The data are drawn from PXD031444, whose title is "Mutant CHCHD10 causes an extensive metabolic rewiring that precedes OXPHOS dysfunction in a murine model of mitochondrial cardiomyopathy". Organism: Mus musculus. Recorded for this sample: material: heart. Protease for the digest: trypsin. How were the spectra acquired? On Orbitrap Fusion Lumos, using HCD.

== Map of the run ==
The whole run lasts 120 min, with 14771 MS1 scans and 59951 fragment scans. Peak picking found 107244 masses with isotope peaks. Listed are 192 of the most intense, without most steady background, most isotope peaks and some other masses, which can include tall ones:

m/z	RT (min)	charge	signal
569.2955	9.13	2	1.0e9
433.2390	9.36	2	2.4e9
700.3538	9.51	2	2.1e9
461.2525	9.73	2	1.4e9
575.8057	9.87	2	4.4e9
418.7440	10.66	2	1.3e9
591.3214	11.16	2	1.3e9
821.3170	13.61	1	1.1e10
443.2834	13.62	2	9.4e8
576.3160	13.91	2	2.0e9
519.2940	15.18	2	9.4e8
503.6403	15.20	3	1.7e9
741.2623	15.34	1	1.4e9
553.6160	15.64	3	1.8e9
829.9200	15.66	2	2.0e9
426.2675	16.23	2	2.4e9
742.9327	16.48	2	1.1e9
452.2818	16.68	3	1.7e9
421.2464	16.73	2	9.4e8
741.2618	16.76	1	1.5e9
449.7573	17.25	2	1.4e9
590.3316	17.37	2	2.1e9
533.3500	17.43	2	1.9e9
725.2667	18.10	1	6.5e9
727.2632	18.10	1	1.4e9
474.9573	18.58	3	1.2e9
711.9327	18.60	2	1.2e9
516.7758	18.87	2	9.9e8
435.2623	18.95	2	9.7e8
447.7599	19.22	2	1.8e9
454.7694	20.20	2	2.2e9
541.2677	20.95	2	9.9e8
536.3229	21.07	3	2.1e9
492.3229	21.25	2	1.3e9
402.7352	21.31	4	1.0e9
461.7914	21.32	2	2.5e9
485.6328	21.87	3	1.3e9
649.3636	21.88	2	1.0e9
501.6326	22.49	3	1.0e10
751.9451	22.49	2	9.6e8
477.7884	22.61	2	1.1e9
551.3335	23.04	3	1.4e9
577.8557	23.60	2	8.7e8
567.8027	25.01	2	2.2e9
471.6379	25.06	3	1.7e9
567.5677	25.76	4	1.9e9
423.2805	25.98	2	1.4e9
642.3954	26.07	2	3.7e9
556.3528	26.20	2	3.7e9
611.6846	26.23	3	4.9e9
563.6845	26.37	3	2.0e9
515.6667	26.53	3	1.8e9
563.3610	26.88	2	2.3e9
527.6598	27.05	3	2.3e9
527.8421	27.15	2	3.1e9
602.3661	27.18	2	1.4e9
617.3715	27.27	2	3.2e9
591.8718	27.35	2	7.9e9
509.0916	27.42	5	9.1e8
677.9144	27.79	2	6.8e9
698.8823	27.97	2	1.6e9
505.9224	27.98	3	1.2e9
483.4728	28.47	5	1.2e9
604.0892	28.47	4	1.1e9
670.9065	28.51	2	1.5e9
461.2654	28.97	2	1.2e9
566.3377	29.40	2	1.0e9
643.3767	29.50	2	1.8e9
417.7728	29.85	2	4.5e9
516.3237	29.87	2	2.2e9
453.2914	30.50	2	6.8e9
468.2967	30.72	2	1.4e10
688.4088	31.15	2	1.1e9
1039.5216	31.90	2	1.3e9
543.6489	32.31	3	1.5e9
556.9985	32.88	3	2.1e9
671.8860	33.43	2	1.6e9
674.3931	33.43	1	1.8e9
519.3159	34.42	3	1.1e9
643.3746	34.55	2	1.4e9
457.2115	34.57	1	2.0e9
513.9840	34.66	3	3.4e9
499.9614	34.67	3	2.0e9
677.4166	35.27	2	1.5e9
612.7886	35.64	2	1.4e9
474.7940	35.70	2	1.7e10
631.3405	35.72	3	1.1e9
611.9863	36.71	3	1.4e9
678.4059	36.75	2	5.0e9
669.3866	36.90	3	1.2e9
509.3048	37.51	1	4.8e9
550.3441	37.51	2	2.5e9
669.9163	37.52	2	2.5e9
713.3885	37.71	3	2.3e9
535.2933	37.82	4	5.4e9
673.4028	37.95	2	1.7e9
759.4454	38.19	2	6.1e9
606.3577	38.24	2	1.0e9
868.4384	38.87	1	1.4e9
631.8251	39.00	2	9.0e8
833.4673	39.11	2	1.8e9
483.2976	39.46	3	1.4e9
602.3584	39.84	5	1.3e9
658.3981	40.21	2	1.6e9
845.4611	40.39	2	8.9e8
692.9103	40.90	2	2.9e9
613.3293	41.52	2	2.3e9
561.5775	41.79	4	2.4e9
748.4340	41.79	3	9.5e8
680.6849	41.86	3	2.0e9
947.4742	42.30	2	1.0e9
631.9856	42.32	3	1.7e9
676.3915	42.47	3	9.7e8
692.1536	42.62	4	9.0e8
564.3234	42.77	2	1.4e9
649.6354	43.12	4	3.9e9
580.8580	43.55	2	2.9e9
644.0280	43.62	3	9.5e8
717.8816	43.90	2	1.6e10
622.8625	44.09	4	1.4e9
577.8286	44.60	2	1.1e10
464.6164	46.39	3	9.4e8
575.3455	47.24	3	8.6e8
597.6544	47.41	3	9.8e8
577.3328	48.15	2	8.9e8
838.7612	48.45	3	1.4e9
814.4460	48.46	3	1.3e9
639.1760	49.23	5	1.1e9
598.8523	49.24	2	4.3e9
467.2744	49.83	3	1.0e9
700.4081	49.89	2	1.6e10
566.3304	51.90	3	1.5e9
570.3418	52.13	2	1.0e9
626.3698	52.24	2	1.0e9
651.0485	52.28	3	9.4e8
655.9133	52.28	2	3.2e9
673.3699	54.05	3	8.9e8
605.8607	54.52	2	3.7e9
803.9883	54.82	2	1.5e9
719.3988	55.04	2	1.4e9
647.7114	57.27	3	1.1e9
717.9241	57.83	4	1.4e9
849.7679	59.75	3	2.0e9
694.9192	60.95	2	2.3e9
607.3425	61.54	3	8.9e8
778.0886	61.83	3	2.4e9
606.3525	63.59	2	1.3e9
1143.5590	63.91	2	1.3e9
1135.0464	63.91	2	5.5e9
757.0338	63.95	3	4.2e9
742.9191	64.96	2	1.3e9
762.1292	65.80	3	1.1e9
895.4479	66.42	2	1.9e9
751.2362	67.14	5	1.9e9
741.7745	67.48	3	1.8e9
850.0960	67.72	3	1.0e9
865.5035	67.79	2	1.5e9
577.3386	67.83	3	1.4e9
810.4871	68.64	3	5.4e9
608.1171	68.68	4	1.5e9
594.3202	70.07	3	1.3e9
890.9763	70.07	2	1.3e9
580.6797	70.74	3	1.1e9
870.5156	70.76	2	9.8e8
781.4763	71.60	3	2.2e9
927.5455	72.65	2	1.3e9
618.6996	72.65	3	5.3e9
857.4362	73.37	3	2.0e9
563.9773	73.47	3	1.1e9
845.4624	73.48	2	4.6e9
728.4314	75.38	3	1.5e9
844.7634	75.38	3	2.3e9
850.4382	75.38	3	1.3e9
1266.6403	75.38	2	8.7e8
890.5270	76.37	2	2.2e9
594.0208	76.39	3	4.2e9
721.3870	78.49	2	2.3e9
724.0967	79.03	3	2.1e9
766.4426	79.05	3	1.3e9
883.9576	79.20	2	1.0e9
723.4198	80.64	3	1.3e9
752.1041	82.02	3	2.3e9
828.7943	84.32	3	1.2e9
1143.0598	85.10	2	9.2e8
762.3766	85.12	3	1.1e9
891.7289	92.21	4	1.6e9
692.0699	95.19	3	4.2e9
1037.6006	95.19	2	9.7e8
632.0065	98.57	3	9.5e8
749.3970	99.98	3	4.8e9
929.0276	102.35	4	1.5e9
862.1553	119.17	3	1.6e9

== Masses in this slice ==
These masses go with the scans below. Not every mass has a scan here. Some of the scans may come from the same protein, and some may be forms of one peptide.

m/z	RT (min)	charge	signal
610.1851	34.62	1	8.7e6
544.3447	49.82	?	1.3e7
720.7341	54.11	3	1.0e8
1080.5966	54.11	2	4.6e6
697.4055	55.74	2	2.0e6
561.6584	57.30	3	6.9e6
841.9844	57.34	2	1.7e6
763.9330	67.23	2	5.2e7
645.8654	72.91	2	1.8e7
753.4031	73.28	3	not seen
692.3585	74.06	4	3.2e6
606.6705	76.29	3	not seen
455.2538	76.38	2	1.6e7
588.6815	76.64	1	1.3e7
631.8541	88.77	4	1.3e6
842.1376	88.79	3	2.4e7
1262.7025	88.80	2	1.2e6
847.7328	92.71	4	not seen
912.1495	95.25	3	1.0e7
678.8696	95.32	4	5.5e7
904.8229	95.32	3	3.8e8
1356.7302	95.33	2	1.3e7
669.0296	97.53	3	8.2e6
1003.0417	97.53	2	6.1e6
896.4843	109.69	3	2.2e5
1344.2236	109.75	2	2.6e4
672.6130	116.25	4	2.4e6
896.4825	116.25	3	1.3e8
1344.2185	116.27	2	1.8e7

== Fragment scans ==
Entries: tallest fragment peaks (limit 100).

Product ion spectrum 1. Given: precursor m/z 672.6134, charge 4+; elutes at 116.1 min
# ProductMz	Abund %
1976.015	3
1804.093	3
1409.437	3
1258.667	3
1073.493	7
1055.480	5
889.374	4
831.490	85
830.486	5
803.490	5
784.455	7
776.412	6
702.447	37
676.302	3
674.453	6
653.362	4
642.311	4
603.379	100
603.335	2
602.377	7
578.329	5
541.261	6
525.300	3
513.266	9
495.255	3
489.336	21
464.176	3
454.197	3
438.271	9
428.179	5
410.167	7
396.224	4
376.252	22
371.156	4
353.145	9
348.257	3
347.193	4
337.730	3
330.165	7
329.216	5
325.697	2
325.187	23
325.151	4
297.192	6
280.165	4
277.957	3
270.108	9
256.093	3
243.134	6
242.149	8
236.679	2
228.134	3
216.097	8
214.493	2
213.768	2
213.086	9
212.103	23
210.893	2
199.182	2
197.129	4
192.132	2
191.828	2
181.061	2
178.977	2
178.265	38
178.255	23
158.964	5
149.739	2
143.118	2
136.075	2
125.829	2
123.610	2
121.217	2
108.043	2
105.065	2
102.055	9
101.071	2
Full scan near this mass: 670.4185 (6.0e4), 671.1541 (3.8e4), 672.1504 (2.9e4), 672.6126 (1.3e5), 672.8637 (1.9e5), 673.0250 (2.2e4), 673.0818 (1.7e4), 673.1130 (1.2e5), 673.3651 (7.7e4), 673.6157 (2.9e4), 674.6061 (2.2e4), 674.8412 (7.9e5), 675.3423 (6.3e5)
Ion assignments: [(347.193, "y3 +SQL"), (784.455, "y7"), (376.252, "b1 +[TMTpro]-A"), (489.336, "b2 +L"), (603.379, "b3 +N"), (702.447, "b4 +V"), (831.490, "b5 +E"), (1258.667, "b10"), (242.149, "y2-H2O"), (243.134, "y2-NH3"), (330.165, "y3-NH3"), (348.257, "a1"), (674.453, "a4"), (803.490, "a5"), (212.103, "internal PN"), (213.086, "internal PD"), (216.097, "internal SQ"), (228.134, "internal LN"), (270.108, "internal PDG"), (325.187, "internal PNI"), (371.156, "internal PDGT"), (396.224, "internal LAPN"), (428.179, "internal PDGTG"), (438.271, "internal PNIL"), (525.300, "internal PNILS"), (541.261, "internal PDGTGL"), (653.362, "internal PNILSQ"), (101.071, "Imm-Q"), (102.055, "Imm-E")]
Top hit: [TMTpro]-ALNVEPDGTGLTC[Carbamidomethyl]SLAPNILSQL
Reliability: high, 90%

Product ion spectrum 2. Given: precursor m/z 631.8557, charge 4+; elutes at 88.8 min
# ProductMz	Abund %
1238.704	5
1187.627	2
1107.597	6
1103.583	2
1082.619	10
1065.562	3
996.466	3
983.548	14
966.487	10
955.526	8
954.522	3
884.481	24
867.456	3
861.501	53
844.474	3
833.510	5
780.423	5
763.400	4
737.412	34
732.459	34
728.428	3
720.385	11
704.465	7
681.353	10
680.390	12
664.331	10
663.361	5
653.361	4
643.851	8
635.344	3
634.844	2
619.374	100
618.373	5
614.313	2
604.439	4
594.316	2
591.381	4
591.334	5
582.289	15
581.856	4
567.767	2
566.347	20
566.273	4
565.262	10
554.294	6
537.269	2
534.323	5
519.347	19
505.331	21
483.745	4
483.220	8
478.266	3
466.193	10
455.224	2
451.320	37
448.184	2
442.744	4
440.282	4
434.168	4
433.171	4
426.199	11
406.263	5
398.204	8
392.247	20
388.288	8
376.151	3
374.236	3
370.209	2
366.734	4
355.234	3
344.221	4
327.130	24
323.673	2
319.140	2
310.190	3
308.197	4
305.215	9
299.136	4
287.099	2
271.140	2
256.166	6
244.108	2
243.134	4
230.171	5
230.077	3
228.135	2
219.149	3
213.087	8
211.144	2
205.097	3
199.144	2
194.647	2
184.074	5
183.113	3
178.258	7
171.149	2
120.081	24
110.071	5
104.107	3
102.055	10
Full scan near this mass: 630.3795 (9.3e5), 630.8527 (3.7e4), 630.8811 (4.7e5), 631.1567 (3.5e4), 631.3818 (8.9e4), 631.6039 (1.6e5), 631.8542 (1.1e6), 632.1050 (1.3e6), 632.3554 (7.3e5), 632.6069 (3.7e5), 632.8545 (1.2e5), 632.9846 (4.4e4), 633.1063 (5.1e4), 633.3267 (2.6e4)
Ion assignments: [(451.320, "y1 +K[TMTpro]"), (566.347, "y2 +D"), (680.390, "y3 +N"), (737.412, "y4 +G"), (884.481, "y5 +F"), (442.744, "y5++"), (983.548, "y6 +V"), (1082.619, "y7 +V"), (1238.704, "y9 +GV"), (392.247, "b1 +[TMTpro]-S"), (505.331, "b2 +L"), (619.374, "b3 +N"), (732.459, "b4 +L"), (861.501, "b5 +E"), (1187.627, "b8 +PDN"), (663.361, "y3-NH3"), (720.385, "y4-NH3"), (867.456, "y5-NH3"), (844.474, "b5-NH3"), (591.381, "a3"), (704.465, "a4"), (833.510, "a5"), (171.149, "internal VV-CO"), (199.144, "internal VV"), (205.097, "internal FG"), (213.087, "internal PD"), (228.135, "internal LN"), (230.077, "internal DN"), (243.134, "internal LE"), (256.166, "internal VGV"), (271.140, "internal NVG"), (287.099, "internal GND"), (319.140, "internal FGN"), (327.130, "internal PDN"), (355.234, "internal VGVV"), (370.209, "internal NVGV"), (426.199, "internal PDNV"), (434.168, "internal FGND"), (483.220, "internal PDNVG"), (582.289, "internal PDNVGV"), (102.055, "Imm-E"), (120.081, "Imm-F"), (305.215, "cleaved tag")]
Top hit: [TMTpro]-SLNLEPDNVGVVVFGNDK[TMTpro]
Reliability: very high, 99%

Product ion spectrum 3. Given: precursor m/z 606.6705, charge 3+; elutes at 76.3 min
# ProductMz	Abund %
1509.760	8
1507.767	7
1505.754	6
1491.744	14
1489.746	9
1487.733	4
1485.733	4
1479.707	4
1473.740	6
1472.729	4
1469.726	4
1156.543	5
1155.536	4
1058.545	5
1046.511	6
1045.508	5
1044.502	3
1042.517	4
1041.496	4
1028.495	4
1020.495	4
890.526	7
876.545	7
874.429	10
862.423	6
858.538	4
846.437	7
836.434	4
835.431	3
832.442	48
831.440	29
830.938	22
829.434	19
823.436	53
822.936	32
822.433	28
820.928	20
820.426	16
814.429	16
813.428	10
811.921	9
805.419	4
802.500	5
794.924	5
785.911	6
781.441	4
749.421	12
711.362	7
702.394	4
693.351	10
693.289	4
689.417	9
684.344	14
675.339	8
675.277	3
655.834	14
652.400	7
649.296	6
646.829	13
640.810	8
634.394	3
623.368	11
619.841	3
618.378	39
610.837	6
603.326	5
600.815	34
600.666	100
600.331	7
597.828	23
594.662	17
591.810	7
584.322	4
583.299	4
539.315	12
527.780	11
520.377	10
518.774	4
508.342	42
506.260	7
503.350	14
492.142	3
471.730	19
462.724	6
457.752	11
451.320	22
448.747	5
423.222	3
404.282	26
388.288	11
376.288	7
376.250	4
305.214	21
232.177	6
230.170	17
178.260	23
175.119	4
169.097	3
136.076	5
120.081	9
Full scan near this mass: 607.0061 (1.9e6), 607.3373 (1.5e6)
Ion assignments: [(451.320, "y1 +K[TMTpro]"), (508.342, "y2 +G"), (423.222, "y5++ +AID[Cation:Ca]"), (600.815, "y9++"), (404.282, "b1 +[TMTpro]-V"), (503.350, "b2 +V"), (618.378, "b3 +D"), (689.417, "b4 +A"), (802.500, "b5 +L"), (471.730, "y6-NH3++"), (591.810, "y9-H2O++"), (376.288, "a1"), (600.666, "parent-H2O+++"), (305.214, "cleaved tag")]
Top hit: [TMTpro]-VVDALGNAIDGK[TMTpro] plus a calcium ion in place of two protons (+37.947 Da), site not determined
Reliability: high, 90%

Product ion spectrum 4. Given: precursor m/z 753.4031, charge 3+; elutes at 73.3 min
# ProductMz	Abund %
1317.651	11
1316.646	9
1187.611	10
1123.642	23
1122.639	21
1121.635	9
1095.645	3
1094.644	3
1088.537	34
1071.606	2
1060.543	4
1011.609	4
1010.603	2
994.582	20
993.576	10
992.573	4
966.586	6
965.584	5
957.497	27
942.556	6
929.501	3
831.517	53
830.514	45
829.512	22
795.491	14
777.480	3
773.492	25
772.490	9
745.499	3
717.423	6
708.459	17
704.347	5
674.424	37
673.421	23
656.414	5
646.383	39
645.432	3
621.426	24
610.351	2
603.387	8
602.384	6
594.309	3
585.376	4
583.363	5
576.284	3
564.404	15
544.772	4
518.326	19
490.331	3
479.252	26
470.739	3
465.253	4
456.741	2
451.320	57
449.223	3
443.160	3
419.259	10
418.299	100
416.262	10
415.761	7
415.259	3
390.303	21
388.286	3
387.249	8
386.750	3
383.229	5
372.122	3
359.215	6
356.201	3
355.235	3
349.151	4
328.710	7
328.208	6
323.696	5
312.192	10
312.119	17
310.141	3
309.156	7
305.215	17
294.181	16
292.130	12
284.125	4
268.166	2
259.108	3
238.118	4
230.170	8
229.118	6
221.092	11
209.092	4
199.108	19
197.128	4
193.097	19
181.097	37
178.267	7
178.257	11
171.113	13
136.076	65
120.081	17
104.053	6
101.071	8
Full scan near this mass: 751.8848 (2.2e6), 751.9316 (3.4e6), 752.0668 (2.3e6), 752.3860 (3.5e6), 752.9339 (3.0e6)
Ion assignments: [(451.320, "y1 +K[TMTpro]"), (564.404, "y2 +L"), (621.426, "y3 +G"), (708.459, "y4 +S"), (795.491, "y5 +S"), (942.556, "y6 +F"), (1071.606, "y7 +E"), (419.259, "b1 +[TMTpro]-N"), (518.326, "b2 +V"), (646.383, "b3 +Q"), (717.423, "b4 +A"), (957.497, "b6 +E[Dehydrated]E"), (1088.537, "b7 +M"), (1187.611, "b8 +V"), (1316.646, "b9 +E"), (777.480, "y5-H2O"), (490.331, "a2"), (929.501, "a6"), (1060.543, "a7"), (312.119, "internal AE[Dehydrated]E"), (372.122, "internal E[Dehydrated]EM"), (443.160, "internal AE[Dehydrated]EM"), (101.071, "Imm-Q"), (104.053, "Imm-M"), (120.081, "Imm-F"), (305.215, "cleaved tag"), (1317.651, "b9 isotope")]
Top hit: [TMTpro]-NVQAE[Dehydrated]EMVEFSSGLK[TMTpro]
Reliability: low, 45%
Next best: [TMTpro]-NVQAEE[Dehydrated]MVEFSSGLK[TMTpro] (low, 45%)
The doubt is over which residue is modified.

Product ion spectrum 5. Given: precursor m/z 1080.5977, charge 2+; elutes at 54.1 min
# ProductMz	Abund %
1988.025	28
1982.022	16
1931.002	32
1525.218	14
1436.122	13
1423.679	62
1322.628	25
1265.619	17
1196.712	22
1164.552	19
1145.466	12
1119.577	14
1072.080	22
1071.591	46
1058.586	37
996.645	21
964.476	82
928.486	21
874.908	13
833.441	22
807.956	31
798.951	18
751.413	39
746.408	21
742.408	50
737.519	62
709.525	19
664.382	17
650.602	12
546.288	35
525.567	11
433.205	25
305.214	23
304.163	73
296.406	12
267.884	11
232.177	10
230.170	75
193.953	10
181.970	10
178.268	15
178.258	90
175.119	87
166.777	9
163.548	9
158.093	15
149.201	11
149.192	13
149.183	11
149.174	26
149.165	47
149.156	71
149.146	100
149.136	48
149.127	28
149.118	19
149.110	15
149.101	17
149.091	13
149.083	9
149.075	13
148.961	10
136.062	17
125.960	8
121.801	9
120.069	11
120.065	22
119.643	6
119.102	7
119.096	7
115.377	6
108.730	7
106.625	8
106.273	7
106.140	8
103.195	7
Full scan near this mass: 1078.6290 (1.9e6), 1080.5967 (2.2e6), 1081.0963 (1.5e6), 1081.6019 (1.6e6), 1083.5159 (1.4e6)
Ion assignments: [(175.119, "y1 +R"), (304.163, "y2 +E"), (433.205, "y3 +E"), (546.288, "y4 +L"), (746.408, "y6 +SI"), (833.441, "y7 +S"), (964.476, "y8 +M"), (1164.552, "y10 +AE"), (1265.619, "y11 +T"), (1322.628, "y12 +G"), (1423.679, "y13 +T"), (737.519, "b1 +[TMTpro]-K[TMTpro]"), (996.645, "b4 +TGT"), (1196.712, "b6 +AE"), (664.382, "b7++ +M"), (751.413, "b9++ +SS"), (807.956, "b10++ +I"), (158.093, "y1-NH3"), (742.408, "b9-H2O++"), (798.951, "b10-H2O++"), (709.525, "a1"), (1071.591, "parent-H2O++"), (1072.080, "parent-NH3++"), (305.214, "cleaved tag")]
Top hit: [TMTpro]-K[TMTpro]TGTAEMSSILEER
Reliability: very high, 99%

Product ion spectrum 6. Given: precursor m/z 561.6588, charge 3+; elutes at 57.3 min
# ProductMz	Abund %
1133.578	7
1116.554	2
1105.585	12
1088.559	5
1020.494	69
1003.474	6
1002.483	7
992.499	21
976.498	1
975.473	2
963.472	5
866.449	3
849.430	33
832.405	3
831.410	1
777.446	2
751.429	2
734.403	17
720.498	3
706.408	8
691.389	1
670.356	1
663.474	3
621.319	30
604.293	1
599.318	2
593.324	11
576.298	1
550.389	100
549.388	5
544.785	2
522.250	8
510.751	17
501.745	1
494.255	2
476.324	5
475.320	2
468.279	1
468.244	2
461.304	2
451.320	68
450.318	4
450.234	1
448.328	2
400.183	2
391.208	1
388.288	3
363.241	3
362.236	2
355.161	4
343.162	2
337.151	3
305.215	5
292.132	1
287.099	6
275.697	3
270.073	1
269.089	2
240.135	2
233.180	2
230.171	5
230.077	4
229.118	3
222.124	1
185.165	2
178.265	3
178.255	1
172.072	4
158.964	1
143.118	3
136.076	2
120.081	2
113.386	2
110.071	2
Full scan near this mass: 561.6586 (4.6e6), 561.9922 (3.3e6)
Ion assignments: [(451.320, "y1 +K[TMTpro]"), (550.389, "y2 +V"), (275.697, "y2++"), (663.474, "y3 +I"), (720.498, "y4 +G"), (391.208, "b3 +RFS"), (522.250, "b4 +M"), (621.319, "b5 +V"), (734.403, "b6 +I"), (849.430, "b7 +D"), (963.472, "b8 +N"), (1020.494, "b9 +G"), (510.751, "b9++"), (1133.578, "b10 +I"), (604.293, "b5-NH3"), (832.405, "b7-NH3"), (1002.483, "b9-H2O"), (1003.474, "b9-NH3"), (501.745, "b9-H2O++"), (1116.554, "b10-NH3"), (494.255, "a4"), (593.324, "a5"), (706.408, "a6"), (992.499, "a9"), (1105.585, "a10"), (172.072, "internal NG"), (229.118, "internal ID"), (230.077, "internal DN"), (287.099, "internal DNG"), (343.162, "internal IDN"), (400.183, "internal IDNG"), (120.081, "Imm-F"), (305.215, "cleaved tag")]
Top hit: RFSMVIDNGIVK[TMTpro]
Reliability: very high, 99%

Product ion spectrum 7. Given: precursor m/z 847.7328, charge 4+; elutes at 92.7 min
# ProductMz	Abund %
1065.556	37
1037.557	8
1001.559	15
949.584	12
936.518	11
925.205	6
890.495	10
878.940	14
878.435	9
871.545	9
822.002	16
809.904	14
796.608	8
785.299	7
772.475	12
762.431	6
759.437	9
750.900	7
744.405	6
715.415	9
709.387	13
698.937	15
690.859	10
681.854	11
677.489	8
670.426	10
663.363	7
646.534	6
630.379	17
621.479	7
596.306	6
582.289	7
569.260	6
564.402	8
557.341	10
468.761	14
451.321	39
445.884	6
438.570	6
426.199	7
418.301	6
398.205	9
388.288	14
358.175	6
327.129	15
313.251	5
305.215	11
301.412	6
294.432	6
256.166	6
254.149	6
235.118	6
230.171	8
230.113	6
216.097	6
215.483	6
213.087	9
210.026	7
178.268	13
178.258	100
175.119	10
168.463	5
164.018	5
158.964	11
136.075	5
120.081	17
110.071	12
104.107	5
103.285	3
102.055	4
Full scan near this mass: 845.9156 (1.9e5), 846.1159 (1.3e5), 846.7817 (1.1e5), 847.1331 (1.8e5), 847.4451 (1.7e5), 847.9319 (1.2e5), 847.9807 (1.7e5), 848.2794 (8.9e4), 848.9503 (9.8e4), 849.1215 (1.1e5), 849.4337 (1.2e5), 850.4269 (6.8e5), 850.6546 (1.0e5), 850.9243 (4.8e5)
Ion assignments: [(451.321, "y1 +K[TMTpro]"), (564.402, "y2 +I"), (677.489, "y3 +L"), (670.426, "y6++ +N[Deamidated]DK[TMTpro]"), (698.937, "y7++ +G"), (772.475, "y8++ +F"), (822.002, "y9++ +V"), (871.545, "y10++ +V"), (949.584, "y12++ +GV"), (596.306, "b3 +[TMTpro]-GM[Oxidation]S"), (709.387, "b4 +L"), (936.518, "b6 +NL"), (1065.556, "b7 +E"), (759.437, "b5-CH4SO"), (1001.559, "b7-CH4SO"), (1037.557, "a7"), (256.166, "internal VGV"), (327.129, "internal PDN"), (426.199, "internal PDNV"), (582.289, "internal PDNVGV"), (663.363, "internal N[Deamidated]DK[TMTpro]"), (102.055, "Imm-E"), (120.081, "Imm-F"), (305.215, "cleaved tag")]
Top hit: [TMTpro]-GM[Oxidation]SLNLEPDNVGVVVFGN[Deamidated]DK[TMTpro]LIK[TMTpro]
Reliability: high, 95%

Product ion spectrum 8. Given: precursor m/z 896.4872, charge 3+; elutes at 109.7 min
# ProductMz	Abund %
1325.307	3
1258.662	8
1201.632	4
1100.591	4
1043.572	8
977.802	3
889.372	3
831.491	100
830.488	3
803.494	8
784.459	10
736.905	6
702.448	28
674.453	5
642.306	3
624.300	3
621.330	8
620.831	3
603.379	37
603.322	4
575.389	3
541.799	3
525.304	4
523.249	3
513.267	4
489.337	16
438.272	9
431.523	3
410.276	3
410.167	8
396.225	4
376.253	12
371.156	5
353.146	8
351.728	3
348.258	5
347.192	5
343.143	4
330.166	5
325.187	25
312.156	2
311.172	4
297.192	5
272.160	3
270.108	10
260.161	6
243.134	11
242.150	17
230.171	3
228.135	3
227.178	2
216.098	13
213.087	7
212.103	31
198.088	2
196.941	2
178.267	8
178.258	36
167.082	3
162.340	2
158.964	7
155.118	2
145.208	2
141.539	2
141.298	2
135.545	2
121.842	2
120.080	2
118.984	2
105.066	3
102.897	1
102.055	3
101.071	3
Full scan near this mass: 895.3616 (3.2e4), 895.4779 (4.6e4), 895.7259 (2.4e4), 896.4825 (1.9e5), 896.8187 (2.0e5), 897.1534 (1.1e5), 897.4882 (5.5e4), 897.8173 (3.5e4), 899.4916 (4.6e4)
Same neutral mass as scan 1, at another charge, but 6 min earlier. Recurring here: scan 1's b1, b2, b3, b4, b5, b10, y3 and y7.
Ion assignments: [(260.161, "y2 +QL"), (347.192, "y3 +S"), (784.459, "y7"), (376.253, "b1 +[TMTpro]-A"), (489.337, "b2 +L"), (603.379, "b3 +N"), (702.448, "b4 +V"), (831.491, "b5 +E"), (1043.572, "b7 +PD"), (1100.591, "b8 +G"), (1201.632, "b9 +T"), (1258.662, "b10 +G"), (242.150, "y2-H2O"), (243.134, "y2-NH3"), (330.166, "y3-NH3"), (348.258, "a1"), (575.389, "a3"), (674.453, "a4"), (803.494, "a5"), (198.088, "internal SQ-H2O"), (212.103, "internal PN"), (213.087, "internal PD"), (216.098, "internal SQ"), (227.178, "internal IL"), (228.135, "internal LN"), (270.108, "internal PDG"), (272.160, "internal TGL"), (325.187, "internal PNI"), (371.156, "internal PDGT"), (396.225, "internal LAPN"), (438.272, "internal PNIL"), (525.304, "internal PNILS"), (101.071, "Imm-Q"), (102.055, "Imm-E")]
Top hit: [TMTpro]-ALNVEPDGTGLTC[Carbamidomethyl]SLAPNILSQL
Reliability: high, 90%

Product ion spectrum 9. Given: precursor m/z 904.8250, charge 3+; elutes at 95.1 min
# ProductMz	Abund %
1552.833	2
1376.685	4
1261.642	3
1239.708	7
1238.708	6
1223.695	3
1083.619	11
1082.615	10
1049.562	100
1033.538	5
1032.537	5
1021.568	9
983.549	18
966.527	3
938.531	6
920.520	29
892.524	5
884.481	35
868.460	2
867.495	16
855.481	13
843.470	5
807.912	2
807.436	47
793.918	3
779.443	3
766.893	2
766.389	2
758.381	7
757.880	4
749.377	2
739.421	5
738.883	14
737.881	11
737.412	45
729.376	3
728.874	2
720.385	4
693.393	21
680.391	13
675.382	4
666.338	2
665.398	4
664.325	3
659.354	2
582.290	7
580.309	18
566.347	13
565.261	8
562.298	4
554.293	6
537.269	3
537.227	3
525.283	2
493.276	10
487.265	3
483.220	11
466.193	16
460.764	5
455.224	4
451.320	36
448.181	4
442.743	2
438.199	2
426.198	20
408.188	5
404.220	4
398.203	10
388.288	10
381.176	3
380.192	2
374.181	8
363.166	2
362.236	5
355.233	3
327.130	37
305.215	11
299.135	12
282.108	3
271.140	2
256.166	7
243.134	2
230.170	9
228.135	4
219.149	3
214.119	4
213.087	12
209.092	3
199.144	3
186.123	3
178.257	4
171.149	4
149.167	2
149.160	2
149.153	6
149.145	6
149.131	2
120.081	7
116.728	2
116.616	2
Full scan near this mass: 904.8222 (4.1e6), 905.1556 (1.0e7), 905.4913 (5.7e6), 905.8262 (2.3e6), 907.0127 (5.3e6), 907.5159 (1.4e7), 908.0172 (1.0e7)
Relative to scan 2, this peptide measures about 188.06 Da heavier. The peaks in common include that scan's y2, y3, y4, y5, y5++, y6, y7 and y9. Shifted by that mass: scan 2's b1 to 580.309 (b3 here), b2 to 693.393 (b4 here), b3 to 807.436 (b5 here), b4 to 920.520 (b6 here), b5 to 1049.562 (b7 here).
Ion assignments: [(451.320, "y1 +K[TMTpro]"), (566.347, "y2 +D"), (680.391, "y3 +N"), (737.412, "y4 +G"), (884.481, "y5 +F"), (442.743, "y5++"), (983.549, "y6 +V"), (1082.615, "y7 +V"), (1238.708, "y9 +GV"), (362.236, "b1 +[TMTpro]-G"), (493.276, "b2 +M"), (580.309, "b3 +S"), (693.393, "b4 +L"), (807.436, "b5 +N"), (920.520, "b6 +L"), (1049.562, "b7 +E"), (1261.642, "b9 +PD"), (720.385, "y4-NH3"), (966.527, "y6-NH3"), (562.298, "b3-H2O"), (675.382, "b4-H2O"), (1032.537, "b7-NH3"), (665.398, "a4"), (779.443, "a5"), (892.524, "a6"), (1021.568, "a7"), (171.149, "internal VV-CO"), (186.123, "internal NV-CO"), (199.144, "internal VV"), (213.087, "internal PD"), (214.119, "internal NV"), (228.135, "internal LN"), (243.134, "internal LE"), (256.166, "internal VGV"), (271.140, "internal NVG"), (327.130, "internal PDN"), (355.233, "internal VGVV"), (426.198, "internal PDNV"), (483.220, "internal PDNVG"), (582.290, "internal PDNVGV"), (120.081, "Imm-F"), (305.215, "cleaved tag"), (1033.538, "b7-NH3 isotope"), (1083.619, "y7 isotope"), (1239.708, "y9 isotope")]
Top hit: [TMTpro]-GMSLNLEPDNVGVVVFGNDK[TMTpro]
Reliability: very high, 99%

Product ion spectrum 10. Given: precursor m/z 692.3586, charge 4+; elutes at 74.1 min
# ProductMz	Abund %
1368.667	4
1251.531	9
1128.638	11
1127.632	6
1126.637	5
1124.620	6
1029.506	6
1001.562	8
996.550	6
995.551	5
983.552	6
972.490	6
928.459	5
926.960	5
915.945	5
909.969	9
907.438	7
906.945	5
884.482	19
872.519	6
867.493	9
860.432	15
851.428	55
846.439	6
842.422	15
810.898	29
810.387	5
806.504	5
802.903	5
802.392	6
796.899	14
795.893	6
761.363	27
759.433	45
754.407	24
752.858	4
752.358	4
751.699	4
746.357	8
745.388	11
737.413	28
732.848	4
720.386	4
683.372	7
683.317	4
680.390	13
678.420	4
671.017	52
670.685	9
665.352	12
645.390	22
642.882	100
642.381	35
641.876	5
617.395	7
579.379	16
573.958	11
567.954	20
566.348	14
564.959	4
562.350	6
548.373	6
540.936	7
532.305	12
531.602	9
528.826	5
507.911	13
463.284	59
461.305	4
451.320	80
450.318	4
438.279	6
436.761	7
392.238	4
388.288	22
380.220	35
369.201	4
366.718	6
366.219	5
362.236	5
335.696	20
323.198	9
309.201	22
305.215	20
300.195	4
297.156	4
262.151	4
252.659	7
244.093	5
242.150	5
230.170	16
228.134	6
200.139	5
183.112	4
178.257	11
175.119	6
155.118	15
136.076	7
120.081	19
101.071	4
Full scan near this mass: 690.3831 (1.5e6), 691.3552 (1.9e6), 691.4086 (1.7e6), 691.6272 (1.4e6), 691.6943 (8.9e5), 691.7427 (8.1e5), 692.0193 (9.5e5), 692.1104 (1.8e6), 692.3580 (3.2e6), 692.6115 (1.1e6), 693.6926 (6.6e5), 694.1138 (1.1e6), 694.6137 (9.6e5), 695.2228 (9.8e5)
Against scan 9, this peptide measures about 53.95 Da heavier. The peaks in common include scan 9's b1, y1, y2, y3, y4, y5 and y6.
Ion assignments: [(451.320, "y1 +K[TMTpro]"), (566.348, "y2 +D"), (680.390, "y3 +N"), (737.413, "y4 +G"), (884.482, "y5 +F"), (983.552, "y6 +V"), (802.903, "y12++"), (851.428, "y13++ +P"), (915.945, "y14++ +E"), (972.490, "y15++ +L"), (1029.506, "y16++ +N"), (362.236, "b1 +[TMTpro]-G"), (720.386, "y4-NH3"), (842.422, "y13-H2O++"), (906.945, "y14-H2O++"), (907.438, "y14-NH3++"), (532.305, "b3-CH4SO"), (645.390, "b4-CH4SO"), (759.433, "b5-CH4SO"), (872.519, "b6-CH4SO"), (1001.562, "b7-CH4SO"), (120.081, "Imm-F"), (305.215, "cleaved tag")]
Top hit: [TMTpro]-GM[Oxidation]SLNLEPDNVGVVVFGNDK[TMTpro], carrying a potassium ion in place of a proton (+37.956 Da) at an undetermined site
Reliability: high, 90%

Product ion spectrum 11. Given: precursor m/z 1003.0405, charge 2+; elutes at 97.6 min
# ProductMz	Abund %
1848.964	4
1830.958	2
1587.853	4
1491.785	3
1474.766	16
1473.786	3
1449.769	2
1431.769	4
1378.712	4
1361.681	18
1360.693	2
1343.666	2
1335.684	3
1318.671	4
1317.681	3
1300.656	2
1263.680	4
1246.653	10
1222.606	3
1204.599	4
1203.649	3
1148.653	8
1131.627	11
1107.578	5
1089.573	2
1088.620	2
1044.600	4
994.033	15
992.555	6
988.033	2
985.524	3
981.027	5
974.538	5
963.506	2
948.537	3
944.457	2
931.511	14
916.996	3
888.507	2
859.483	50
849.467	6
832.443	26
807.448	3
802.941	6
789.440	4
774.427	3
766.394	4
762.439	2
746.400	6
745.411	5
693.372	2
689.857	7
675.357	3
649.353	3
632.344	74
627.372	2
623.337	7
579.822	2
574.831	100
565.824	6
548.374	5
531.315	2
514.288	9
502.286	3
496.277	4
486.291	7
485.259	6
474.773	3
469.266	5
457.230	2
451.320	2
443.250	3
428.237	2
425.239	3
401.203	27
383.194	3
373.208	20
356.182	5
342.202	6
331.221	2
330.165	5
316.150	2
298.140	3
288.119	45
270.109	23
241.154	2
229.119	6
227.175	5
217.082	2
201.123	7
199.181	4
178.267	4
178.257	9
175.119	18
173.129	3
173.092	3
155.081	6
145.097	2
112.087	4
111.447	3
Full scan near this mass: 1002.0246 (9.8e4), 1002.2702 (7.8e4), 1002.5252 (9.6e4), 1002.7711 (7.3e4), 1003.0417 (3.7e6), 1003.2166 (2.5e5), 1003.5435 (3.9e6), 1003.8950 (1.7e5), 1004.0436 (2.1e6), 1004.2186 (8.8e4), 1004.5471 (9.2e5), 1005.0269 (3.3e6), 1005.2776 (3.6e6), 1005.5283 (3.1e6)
Ion assignments: [(175.119, "y1 +R"), (331.221, "y2 +R"), (502.286, "y4 +GN"), (649.353, "y5 +F"), (762.439, "y6 +L"), (849.467, "y7 +S"), (948.537, "y8 +V"), (531.315, "y9++ +L"), (1148.653, "y10 +S"), (574.831, "y10++"), (1263.680, "y11 +D"), (632.344, "y11++"), (1378.712, "y12 +D"), (689.857, "y12++"), (1491.785, "y13 +L"), (746.400, "y13++"), (802.941, "y14++ +L"), (859.483, "y15++ +L"), (916.996, "y16++ +D"), (173.092, "b2 +AT"), (288.119, "b3 +D"), (401.203, "b4 +L"), (514.288, "b5 +L"), (627.372, "b6 +L"), (944.457, "b9 +DDS"), (1830.958, "b17"), (428.237, "y3-NH3"), (485.259, "y4-NH3"), (745.411, "y6-NH3"), (832.443, "y7-NH3"), (931.511, "y8-NH3"), (1044.600, "y9-NH3"), (1131.627, "y10-NH3"), (565.824, "y10-H2O++"), (1246.653, "y11-NH3"), (623.337, "y11-H2O++"), (1360.693, "y12-H2O"), (1361.681, "y12-NH3"), (1473.786, "y13-H2O"), (1474.766, "y13-NH3"), (1587.853, "y14-NH3"), (155.081, "b2-H2O"), (270.109, "b3-H2O"), (383.194, "b4-H2O"), (496.277, "b5-H2O"), (145.097, "a2"), (373.208, "a4"), (486.291, "a5"), (994.033, "parent-H2O++"), (173.129, "internal SL-CO"), (199.181, "internal LL-CO"), (201.123, "internal SL"), (217.082, "internal TD"), (227.175, "internal LL"), (229.119, "internal DL"), (298.140, "internal DSL-H2O"), (316.150, "internal DSL"), (330.165, "internal TDL"), (342.202, "internal DLL"), (443.250, "internal TDLL"), (457.230, "internal LLDD"), (112.087, "Imm-R-NH3")]
Top hit: ATDLLLDDSLVSLFGNRR
Reliability: very high, 99%

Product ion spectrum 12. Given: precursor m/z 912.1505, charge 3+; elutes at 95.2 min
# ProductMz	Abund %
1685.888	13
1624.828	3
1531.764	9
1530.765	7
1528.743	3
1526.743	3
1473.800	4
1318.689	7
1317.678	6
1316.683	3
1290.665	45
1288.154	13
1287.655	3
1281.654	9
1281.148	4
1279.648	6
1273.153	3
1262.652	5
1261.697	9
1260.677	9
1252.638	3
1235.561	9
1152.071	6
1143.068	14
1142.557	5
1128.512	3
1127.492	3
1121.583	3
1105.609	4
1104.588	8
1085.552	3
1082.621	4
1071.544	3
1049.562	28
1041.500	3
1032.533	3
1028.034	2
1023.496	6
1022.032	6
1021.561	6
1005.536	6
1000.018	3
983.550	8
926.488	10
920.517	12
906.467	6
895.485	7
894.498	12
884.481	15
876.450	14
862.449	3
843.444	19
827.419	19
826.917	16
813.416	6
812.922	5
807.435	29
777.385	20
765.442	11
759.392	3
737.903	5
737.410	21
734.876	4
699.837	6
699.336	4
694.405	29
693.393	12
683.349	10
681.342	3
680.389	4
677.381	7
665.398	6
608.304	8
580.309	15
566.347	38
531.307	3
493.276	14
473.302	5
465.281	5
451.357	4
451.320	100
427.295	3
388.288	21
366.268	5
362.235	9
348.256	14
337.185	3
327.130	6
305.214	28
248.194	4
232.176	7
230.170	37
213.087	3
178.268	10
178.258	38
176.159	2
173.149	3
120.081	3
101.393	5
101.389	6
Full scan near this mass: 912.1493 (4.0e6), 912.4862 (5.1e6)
Ion assignments: nothing assigned
Top hit: none found

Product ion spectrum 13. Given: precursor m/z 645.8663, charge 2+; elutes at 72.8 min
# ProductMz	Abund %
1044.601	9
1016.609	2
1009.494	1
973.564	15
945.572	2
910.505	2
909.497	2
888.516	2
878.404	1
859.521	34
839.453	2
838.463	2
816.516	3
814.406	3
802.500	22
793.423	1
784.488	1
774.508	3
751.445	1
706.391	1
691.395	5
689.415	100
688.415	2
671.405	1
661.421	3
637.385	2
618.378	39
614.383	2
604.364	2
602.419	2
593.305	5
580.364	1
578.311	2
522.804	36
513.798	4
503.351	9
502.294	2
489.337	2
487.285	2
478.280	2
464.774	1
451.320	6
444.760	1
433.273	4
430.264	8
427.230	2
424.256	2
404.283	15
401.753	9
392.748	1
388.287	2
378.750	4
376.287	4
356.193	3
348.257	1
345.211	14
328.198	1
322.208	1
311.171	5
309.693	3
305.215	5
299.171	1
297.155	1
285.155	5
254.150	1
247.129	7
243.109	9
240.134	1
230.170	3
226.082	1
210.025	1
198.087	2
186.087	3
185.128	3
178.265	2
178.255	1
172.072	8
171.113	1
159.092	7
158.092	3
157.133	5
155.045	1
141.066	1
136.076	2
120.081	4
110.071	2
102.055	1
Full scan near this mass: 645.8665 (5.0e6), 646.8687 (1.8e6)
Against scan 3, the neutral mass is about 527.27 Da lighter. Shared peaks include that scan's b1, b2, b3, b4 and b5.
Ion assignments: [(247.129, "y2 +ID"), (404.283, "b1 +[TMTpro]-V"), (503.351, "b2 +V"), (618.378, "b3 +D"), (689.415, "b4 +A"), (802.500, "b5 +L"), (859.521, "b6 +G"), (973.564, "b7 +N"), (1044.601, "b8 +A"), (671.405, "b4-H2O"), (784.488, "b5-H2O"), (376.287, "a1"), (661.421, "a4"), (774.508, "a5"), (945.572, "a7"), (1016.609, "a8"), (157.133, "internal AL-CO"), (158.092, "internal NA-CO"), (171.113, "internal LG"), (172.072, "internal GN"), (185.128, "internal AL"), (186.087, "internal NA"), (243.109, "internal GNA"), (285.155, "internal LGN"), (299.171, "internal NAI"), (356.193, "internal ALGN"), (305.215, "cleaved tag")]
Top hit: [TMTpro]-VVDALGNAID
Reliability: very high, 99%

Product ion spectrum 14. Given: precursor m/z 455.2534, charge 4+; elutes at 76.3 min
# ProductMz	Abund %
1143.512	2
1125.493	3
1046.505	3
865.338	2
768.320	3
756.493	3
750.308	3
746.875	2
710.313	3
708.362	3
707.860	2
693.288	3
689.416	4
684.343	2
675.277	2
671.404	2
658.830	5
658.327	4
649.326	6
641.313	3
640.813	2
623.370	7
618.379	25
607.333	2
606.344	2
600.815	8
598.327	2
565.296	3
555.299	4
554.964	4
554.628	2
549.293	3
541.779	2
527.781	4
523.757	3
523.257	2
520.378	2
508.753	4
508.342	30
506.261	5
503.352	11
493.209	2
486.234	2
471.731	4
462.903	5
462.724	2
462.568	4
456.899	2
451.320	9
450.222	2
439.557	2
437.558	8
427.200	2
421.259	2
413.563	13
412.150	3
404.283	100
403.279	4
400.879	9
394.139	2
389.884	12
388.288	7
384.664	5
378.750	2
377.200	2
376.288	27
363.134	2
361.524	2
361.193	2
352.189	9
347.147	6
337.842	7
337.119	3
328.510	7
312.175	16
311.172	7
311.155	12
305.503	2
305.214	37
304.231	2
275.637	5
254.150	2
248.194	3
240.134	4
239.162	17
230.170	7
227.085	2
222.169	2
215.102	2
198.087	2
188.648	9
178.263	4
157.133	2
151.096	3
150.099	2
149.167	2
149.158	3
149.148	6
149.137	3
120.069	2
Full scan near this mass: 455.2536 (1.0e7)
Same neutral mass as scan 3, in a different charge state and at about the same time. Recurring here: scan 3's b1, b2, b3, b4, y1, y2 and y9++.
Ion assignments: [(451.320, "y1 +K[TMTpro]"), (508.342, "y2 +G"), (508.753, "y7++"), (565.296, "y8++ +L"), (600.815, "y9++ +A"), (658.327, "y10++ +D"), (707.860, "y11++ +V"), (404.283, "b1 +[TMTpro]-V"), (503.352, "b2 +V"), (618.379, "b3 +D"), (689.416, "b4 +A"), (471.731, "y6-NH3++"), (649.326, "y10-H2O++"), (671.404, "b4-H2O"), (376.288, "a1"), (305.214, "cleaved tag"), (658.830, "y10++ isotope"), (708.362, "y11++ isotope")]
Top hit: [TMTpro]-VVDALGNAIDGK[TMTpro] plus a calcium ion in place of two protons (+37.947 Da), site not determined
Reliability: high, 90%

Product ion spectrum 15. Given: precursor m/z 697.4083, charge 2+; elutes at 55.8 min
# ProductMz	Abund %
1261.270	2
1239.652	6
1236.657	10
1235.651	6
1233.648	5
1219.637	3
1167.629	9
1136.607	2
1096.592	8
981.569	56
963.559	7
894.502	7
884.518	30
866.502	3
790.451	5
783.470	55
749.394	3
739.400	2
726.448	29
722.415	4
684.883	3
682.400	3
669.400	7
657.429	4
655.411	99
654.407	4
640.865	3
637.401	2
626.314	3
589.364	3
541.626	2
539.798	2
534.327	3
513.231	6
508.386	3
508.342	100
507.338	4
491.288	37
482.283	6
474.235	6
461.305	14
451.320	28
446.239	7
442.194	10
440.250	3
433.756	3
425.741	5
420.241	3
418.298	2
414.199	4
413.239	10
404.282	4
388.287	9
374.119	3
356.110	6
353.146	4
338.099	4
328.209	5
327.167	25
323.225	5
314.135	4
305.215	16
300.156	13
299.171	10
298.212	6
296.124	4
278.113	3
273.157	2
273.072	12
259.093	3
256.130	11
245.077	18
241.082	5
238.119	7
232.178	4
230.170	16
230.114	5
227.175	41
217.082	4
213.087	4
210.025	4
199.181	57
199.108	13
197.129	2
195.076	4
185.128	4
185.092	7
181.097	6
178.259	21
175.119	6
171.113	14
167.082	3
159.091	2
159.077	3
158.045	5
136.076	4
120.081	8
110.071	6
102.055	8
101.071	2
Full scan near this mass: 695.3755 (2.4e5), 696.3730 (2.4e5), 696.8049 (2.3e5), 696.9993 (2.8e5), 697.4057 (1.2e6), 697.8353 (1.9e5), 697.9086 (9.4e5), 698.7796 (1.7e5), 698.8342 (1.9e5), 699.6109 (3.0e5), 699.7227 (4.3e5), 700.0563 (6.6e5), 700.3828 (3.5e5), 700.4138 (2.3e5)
Ion assignments: [(451.320, "y1 +K[TMTpro]"), (508.342, "y2 +G"), (655.411, "y3 +F"), (726.448, "y4 +A"), (783.470, "y5 +G"), (884.518, "y6 +T"), (981.569, "y7 +P"), (491.288, "y7++"), (1096.592, "y8 +D"), (1167.629, "y9 +A"), (640.865, "y10++ +L"), (227.175, "b2 +LL"), (298.212, "b3 +A"), (413.239, "b4 +D"), (739.400, "b8"), (637.401, "y3-H2O"), (866.502, "y6-H2O"), (433.756, "y6-H2O++"), (963.559, "y7-H2O"), (482.283, "y7-H2O++"), (539.798, "y8-H2O++"), (199.181, "a2"), (159.077, "internal TG"), (171.113, "internal PT-CO"), (181.097, "internal PT-H2O"), (185.092, "internal DP-CO"), (185.128, "internal LA"), (199.108, "internal PT"), (213.087, "internal DP"), (230.114, "internal TGA"), (238.119, "internal PTG-H2O"), (256.130, "internal PTG"), (296.124, "internal DPT-H2O"), (300.156, "internal LAD"), (314.135, "internal DPT"), (327.167, "internal PTGA"), (474.235, "internal PTGAF"), (120.081, "Imm-F"), (305.215, "cleaved tag")]
Top hit: LLADPTGAFGK[TMTpro]
Reliability: very high, 99%

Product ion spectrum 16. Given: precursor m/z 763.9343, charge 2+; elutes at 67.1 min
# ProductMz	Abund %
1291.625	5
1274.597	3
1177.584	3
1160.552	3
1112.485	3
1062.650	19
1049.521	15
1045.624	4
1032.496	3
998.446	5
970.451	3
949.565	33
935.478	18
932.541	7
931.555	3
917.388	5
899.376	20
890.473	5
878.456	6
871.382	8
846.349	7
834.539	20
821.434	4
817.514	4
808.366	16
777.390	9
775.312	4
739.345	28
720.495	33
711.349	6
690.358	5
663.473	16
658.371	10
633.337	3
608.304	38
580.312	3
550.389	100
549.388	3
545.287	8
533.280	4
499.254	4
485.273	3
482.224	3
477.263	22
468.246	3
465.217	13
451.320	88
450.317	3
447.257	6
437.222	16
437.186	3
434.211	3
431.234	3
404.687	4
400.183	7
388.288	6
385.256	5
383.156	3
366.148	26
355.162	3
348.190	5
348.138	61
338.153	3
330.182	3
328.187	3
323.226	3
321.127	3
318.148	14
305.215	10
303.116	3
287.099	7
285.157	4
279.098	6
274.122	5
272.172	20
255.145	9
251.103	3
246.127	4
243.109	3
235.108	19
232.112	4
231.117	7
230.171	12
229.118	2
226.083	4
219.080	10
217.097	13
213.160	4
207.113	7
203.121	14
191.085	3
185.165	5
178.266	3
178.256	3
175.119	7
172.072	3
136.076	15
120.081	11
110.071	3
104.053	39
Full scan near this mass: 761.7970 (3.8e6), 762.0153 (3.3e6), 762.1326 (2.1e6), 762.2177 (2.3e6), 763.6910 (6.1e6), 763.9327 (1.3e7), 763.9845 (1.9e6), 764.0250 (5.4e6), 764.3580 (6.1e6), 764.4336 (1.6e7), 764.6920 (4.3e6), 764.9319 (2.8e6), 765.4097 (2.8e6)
Relative to scan 6, the neutral mass is about 156.10 Da lighter. The peaks in common include that scan's y1, y2, y3 and y4. Moved by the same mass: that scan's b3 to 235.108 (b2 here), b4 to 366.148 (b3 here), b5 to 465.217 (b4 here).
Ion assignments: [(451.320, "y1 +K[TMTpro]"), (550.389, "y2 +V"), (663.473, "y3 +I"), (720.495, "y4 +G"), (834.539, "y5 +N"), (949.565, "y6 +D"), (1062.650, "y7 +I"), (235.108, "b2 +FS"), (366.148, "b3 +M"), (465.217, "b4 +V"), (817.514, "y5-NH3"), (931.555, "y6-H2O"), (932.541, "y6-NH3"), (1045.624, "y7-NH3"), (217.097, "b2-H2O"), (348.138, "b3-H2O"), (207.113, "a2"), (338.153, "a3"), (437.222, "a4"), (172.072, "internal NG"), (185.165, "internal VI-CO"), (191.085, "internal SM-CO"), (203.121, "internal MV-CO"), (213.160, "internal VI"), (219.080, "internal SM"), (229.118, "internal ID"), (231.117, "internal MV"), (285.157, "internal NGI"), (287.099, "internal DNG"), (318.148, "internal SMV"), (328.187, "internal VID"), (400.183, "internal IDNG"), (431.234, "internal SMVI"), (104.053, "Imm-M"), (120.081, "Imm-F"), (305.215, "cleaved tag")]
Top hit: FSMVIDNGIVK[TMTpro]
Reliability: very high, 99%

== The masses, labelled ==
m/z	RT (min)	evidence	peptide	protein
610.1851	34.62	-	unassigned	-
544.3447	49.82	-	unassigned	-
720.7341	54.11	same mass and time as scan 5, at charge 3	[TMTpro]-K[TMTpro]TGTAEMSSILEER	Atp5f1a
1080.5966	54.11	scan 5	[TMTpro]-K[TMTpro]TGTAEMSSILEER	Atp5f1a
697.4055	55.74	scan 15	LLADPTGAFGK[TMTpro]	Prdx5
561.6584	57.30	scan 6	RFSMVIDNGIVK[TMTpro]	Prdx5
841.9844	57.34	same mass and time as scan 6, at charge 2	RFSMVIDNGIVK[TMTpro]	Prdx5
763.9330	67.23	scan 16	FSMVIDNGIVK[TMTpro]	Prdx5
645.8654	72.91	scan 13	[TMTpro]-VVDALGNAID	Atp5f1a
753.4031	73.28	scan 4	[TMTpro]-NVQAE[Dehydrated]EMVEFSSGLK[TMTpro] (site uncertain)	Atp5f1a
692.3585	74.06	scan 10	[TMTpro]-GM[Oxidation]SLNLEPDNVGVVVFGNDK[TMTpro] with a potassium ion in place of a proton (+37.956 Da) (unlocalised)	Atp5f1a
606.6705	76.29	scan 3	[TMTpro]-VVDALGNAIDGK[TMTpro] plus a calcium ion in place of two protons (+37.947 Da), site not determined	Atp5f1a
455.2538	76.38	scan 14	[TMTpro]-VVDALGNAIDGK[TMTpro] with a calcium ion in place of two protons (+37.947 Da) (unlocalised)	Atp5f1a
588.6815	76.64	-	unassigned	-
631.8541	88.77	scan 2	[TMTpro]-SLNLEPDNVGVVVFGNDK[TMTpro]	Atp5f1a
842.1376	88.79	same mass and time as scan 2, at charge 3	[TMTpro]-SLNLEPDNVGVVVFGNDK[TMTpro]	Atp5f1a
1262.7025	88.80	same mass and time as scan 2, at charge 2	[TMTpro]-SLNLEPDNVGVVVFGNDK[TMTpro]	Atp5f1a
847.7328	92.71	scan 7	[TMTpro]-GM[Oxidation]SLNLEPDNVGVVVFGN[Deamidated]DK[TMTpro]LIK[TMTpro]	Atp5f1a
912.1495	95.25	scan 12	unassigned	-
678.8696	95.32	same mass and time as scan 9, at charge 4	[TMTpro]-GMSLNLEPDNVGVVVFGNDK[TMTpro]	Atp5f1a
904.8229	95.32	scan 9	[TMTpro]-GMSLNLEPDNVGVVVFGNDK[TMTpro]	Atp5f1a
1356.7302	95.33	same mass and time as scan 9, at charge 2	[TMTpro]-GMSLNLEPDNVGVVVFGNDK[TMTpro]	Atp5f1a
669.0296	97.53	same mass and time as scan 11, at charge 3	ATDLLLDDSLVSLFGNRR	Prdx5
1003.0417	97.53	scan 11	ATDLLLDDSLVSLFGNRR	Prdx5
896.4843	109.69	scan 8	[TMTpro]-ALNVEPDGTGLTC[Carbamidomethyl]SLAPNILSQL	Prdx5
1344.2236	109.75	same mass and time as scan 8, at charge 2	[TMTpro]-ALNVEPDGTGLTC[Carbamidomethyl]SLAPNILSQL	Prdx5
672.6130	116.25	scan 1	[TMTpro]-ALNVEPDGTGLTC[Carbamidomethyl]SLAPNILSQL	Prdx5
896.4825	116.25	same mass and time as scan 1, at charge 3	[TMTpro]-ALNVEPDGTGLTC[Carbamidomethyl]SLAPNILSQL	Prdx5
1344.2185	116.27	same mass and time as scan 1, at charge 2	[TMTpro]-ALNVEPDGTGLTC[Carbamidomethyl]SLAPNILSQL	Prdx5

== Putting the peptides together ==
- Scans 1, 6, 8, 11, 15 and 16: 5 peptides of Peroxiredoxin-5, mitochondrial (Prdx5, P99029). These scans cover residues 145-173 and 176-210 of its 210 residues.
- Scans 2, 3, 4, 5, 7, 9, 10, 13 and 14: 7 peptides of ATP synthase F(1) complex subunit alpha, mitochondrial (Atp5f1a, Q03265). These scans cover residues 45-58, 89-126 and 150-161 of its 553 residues.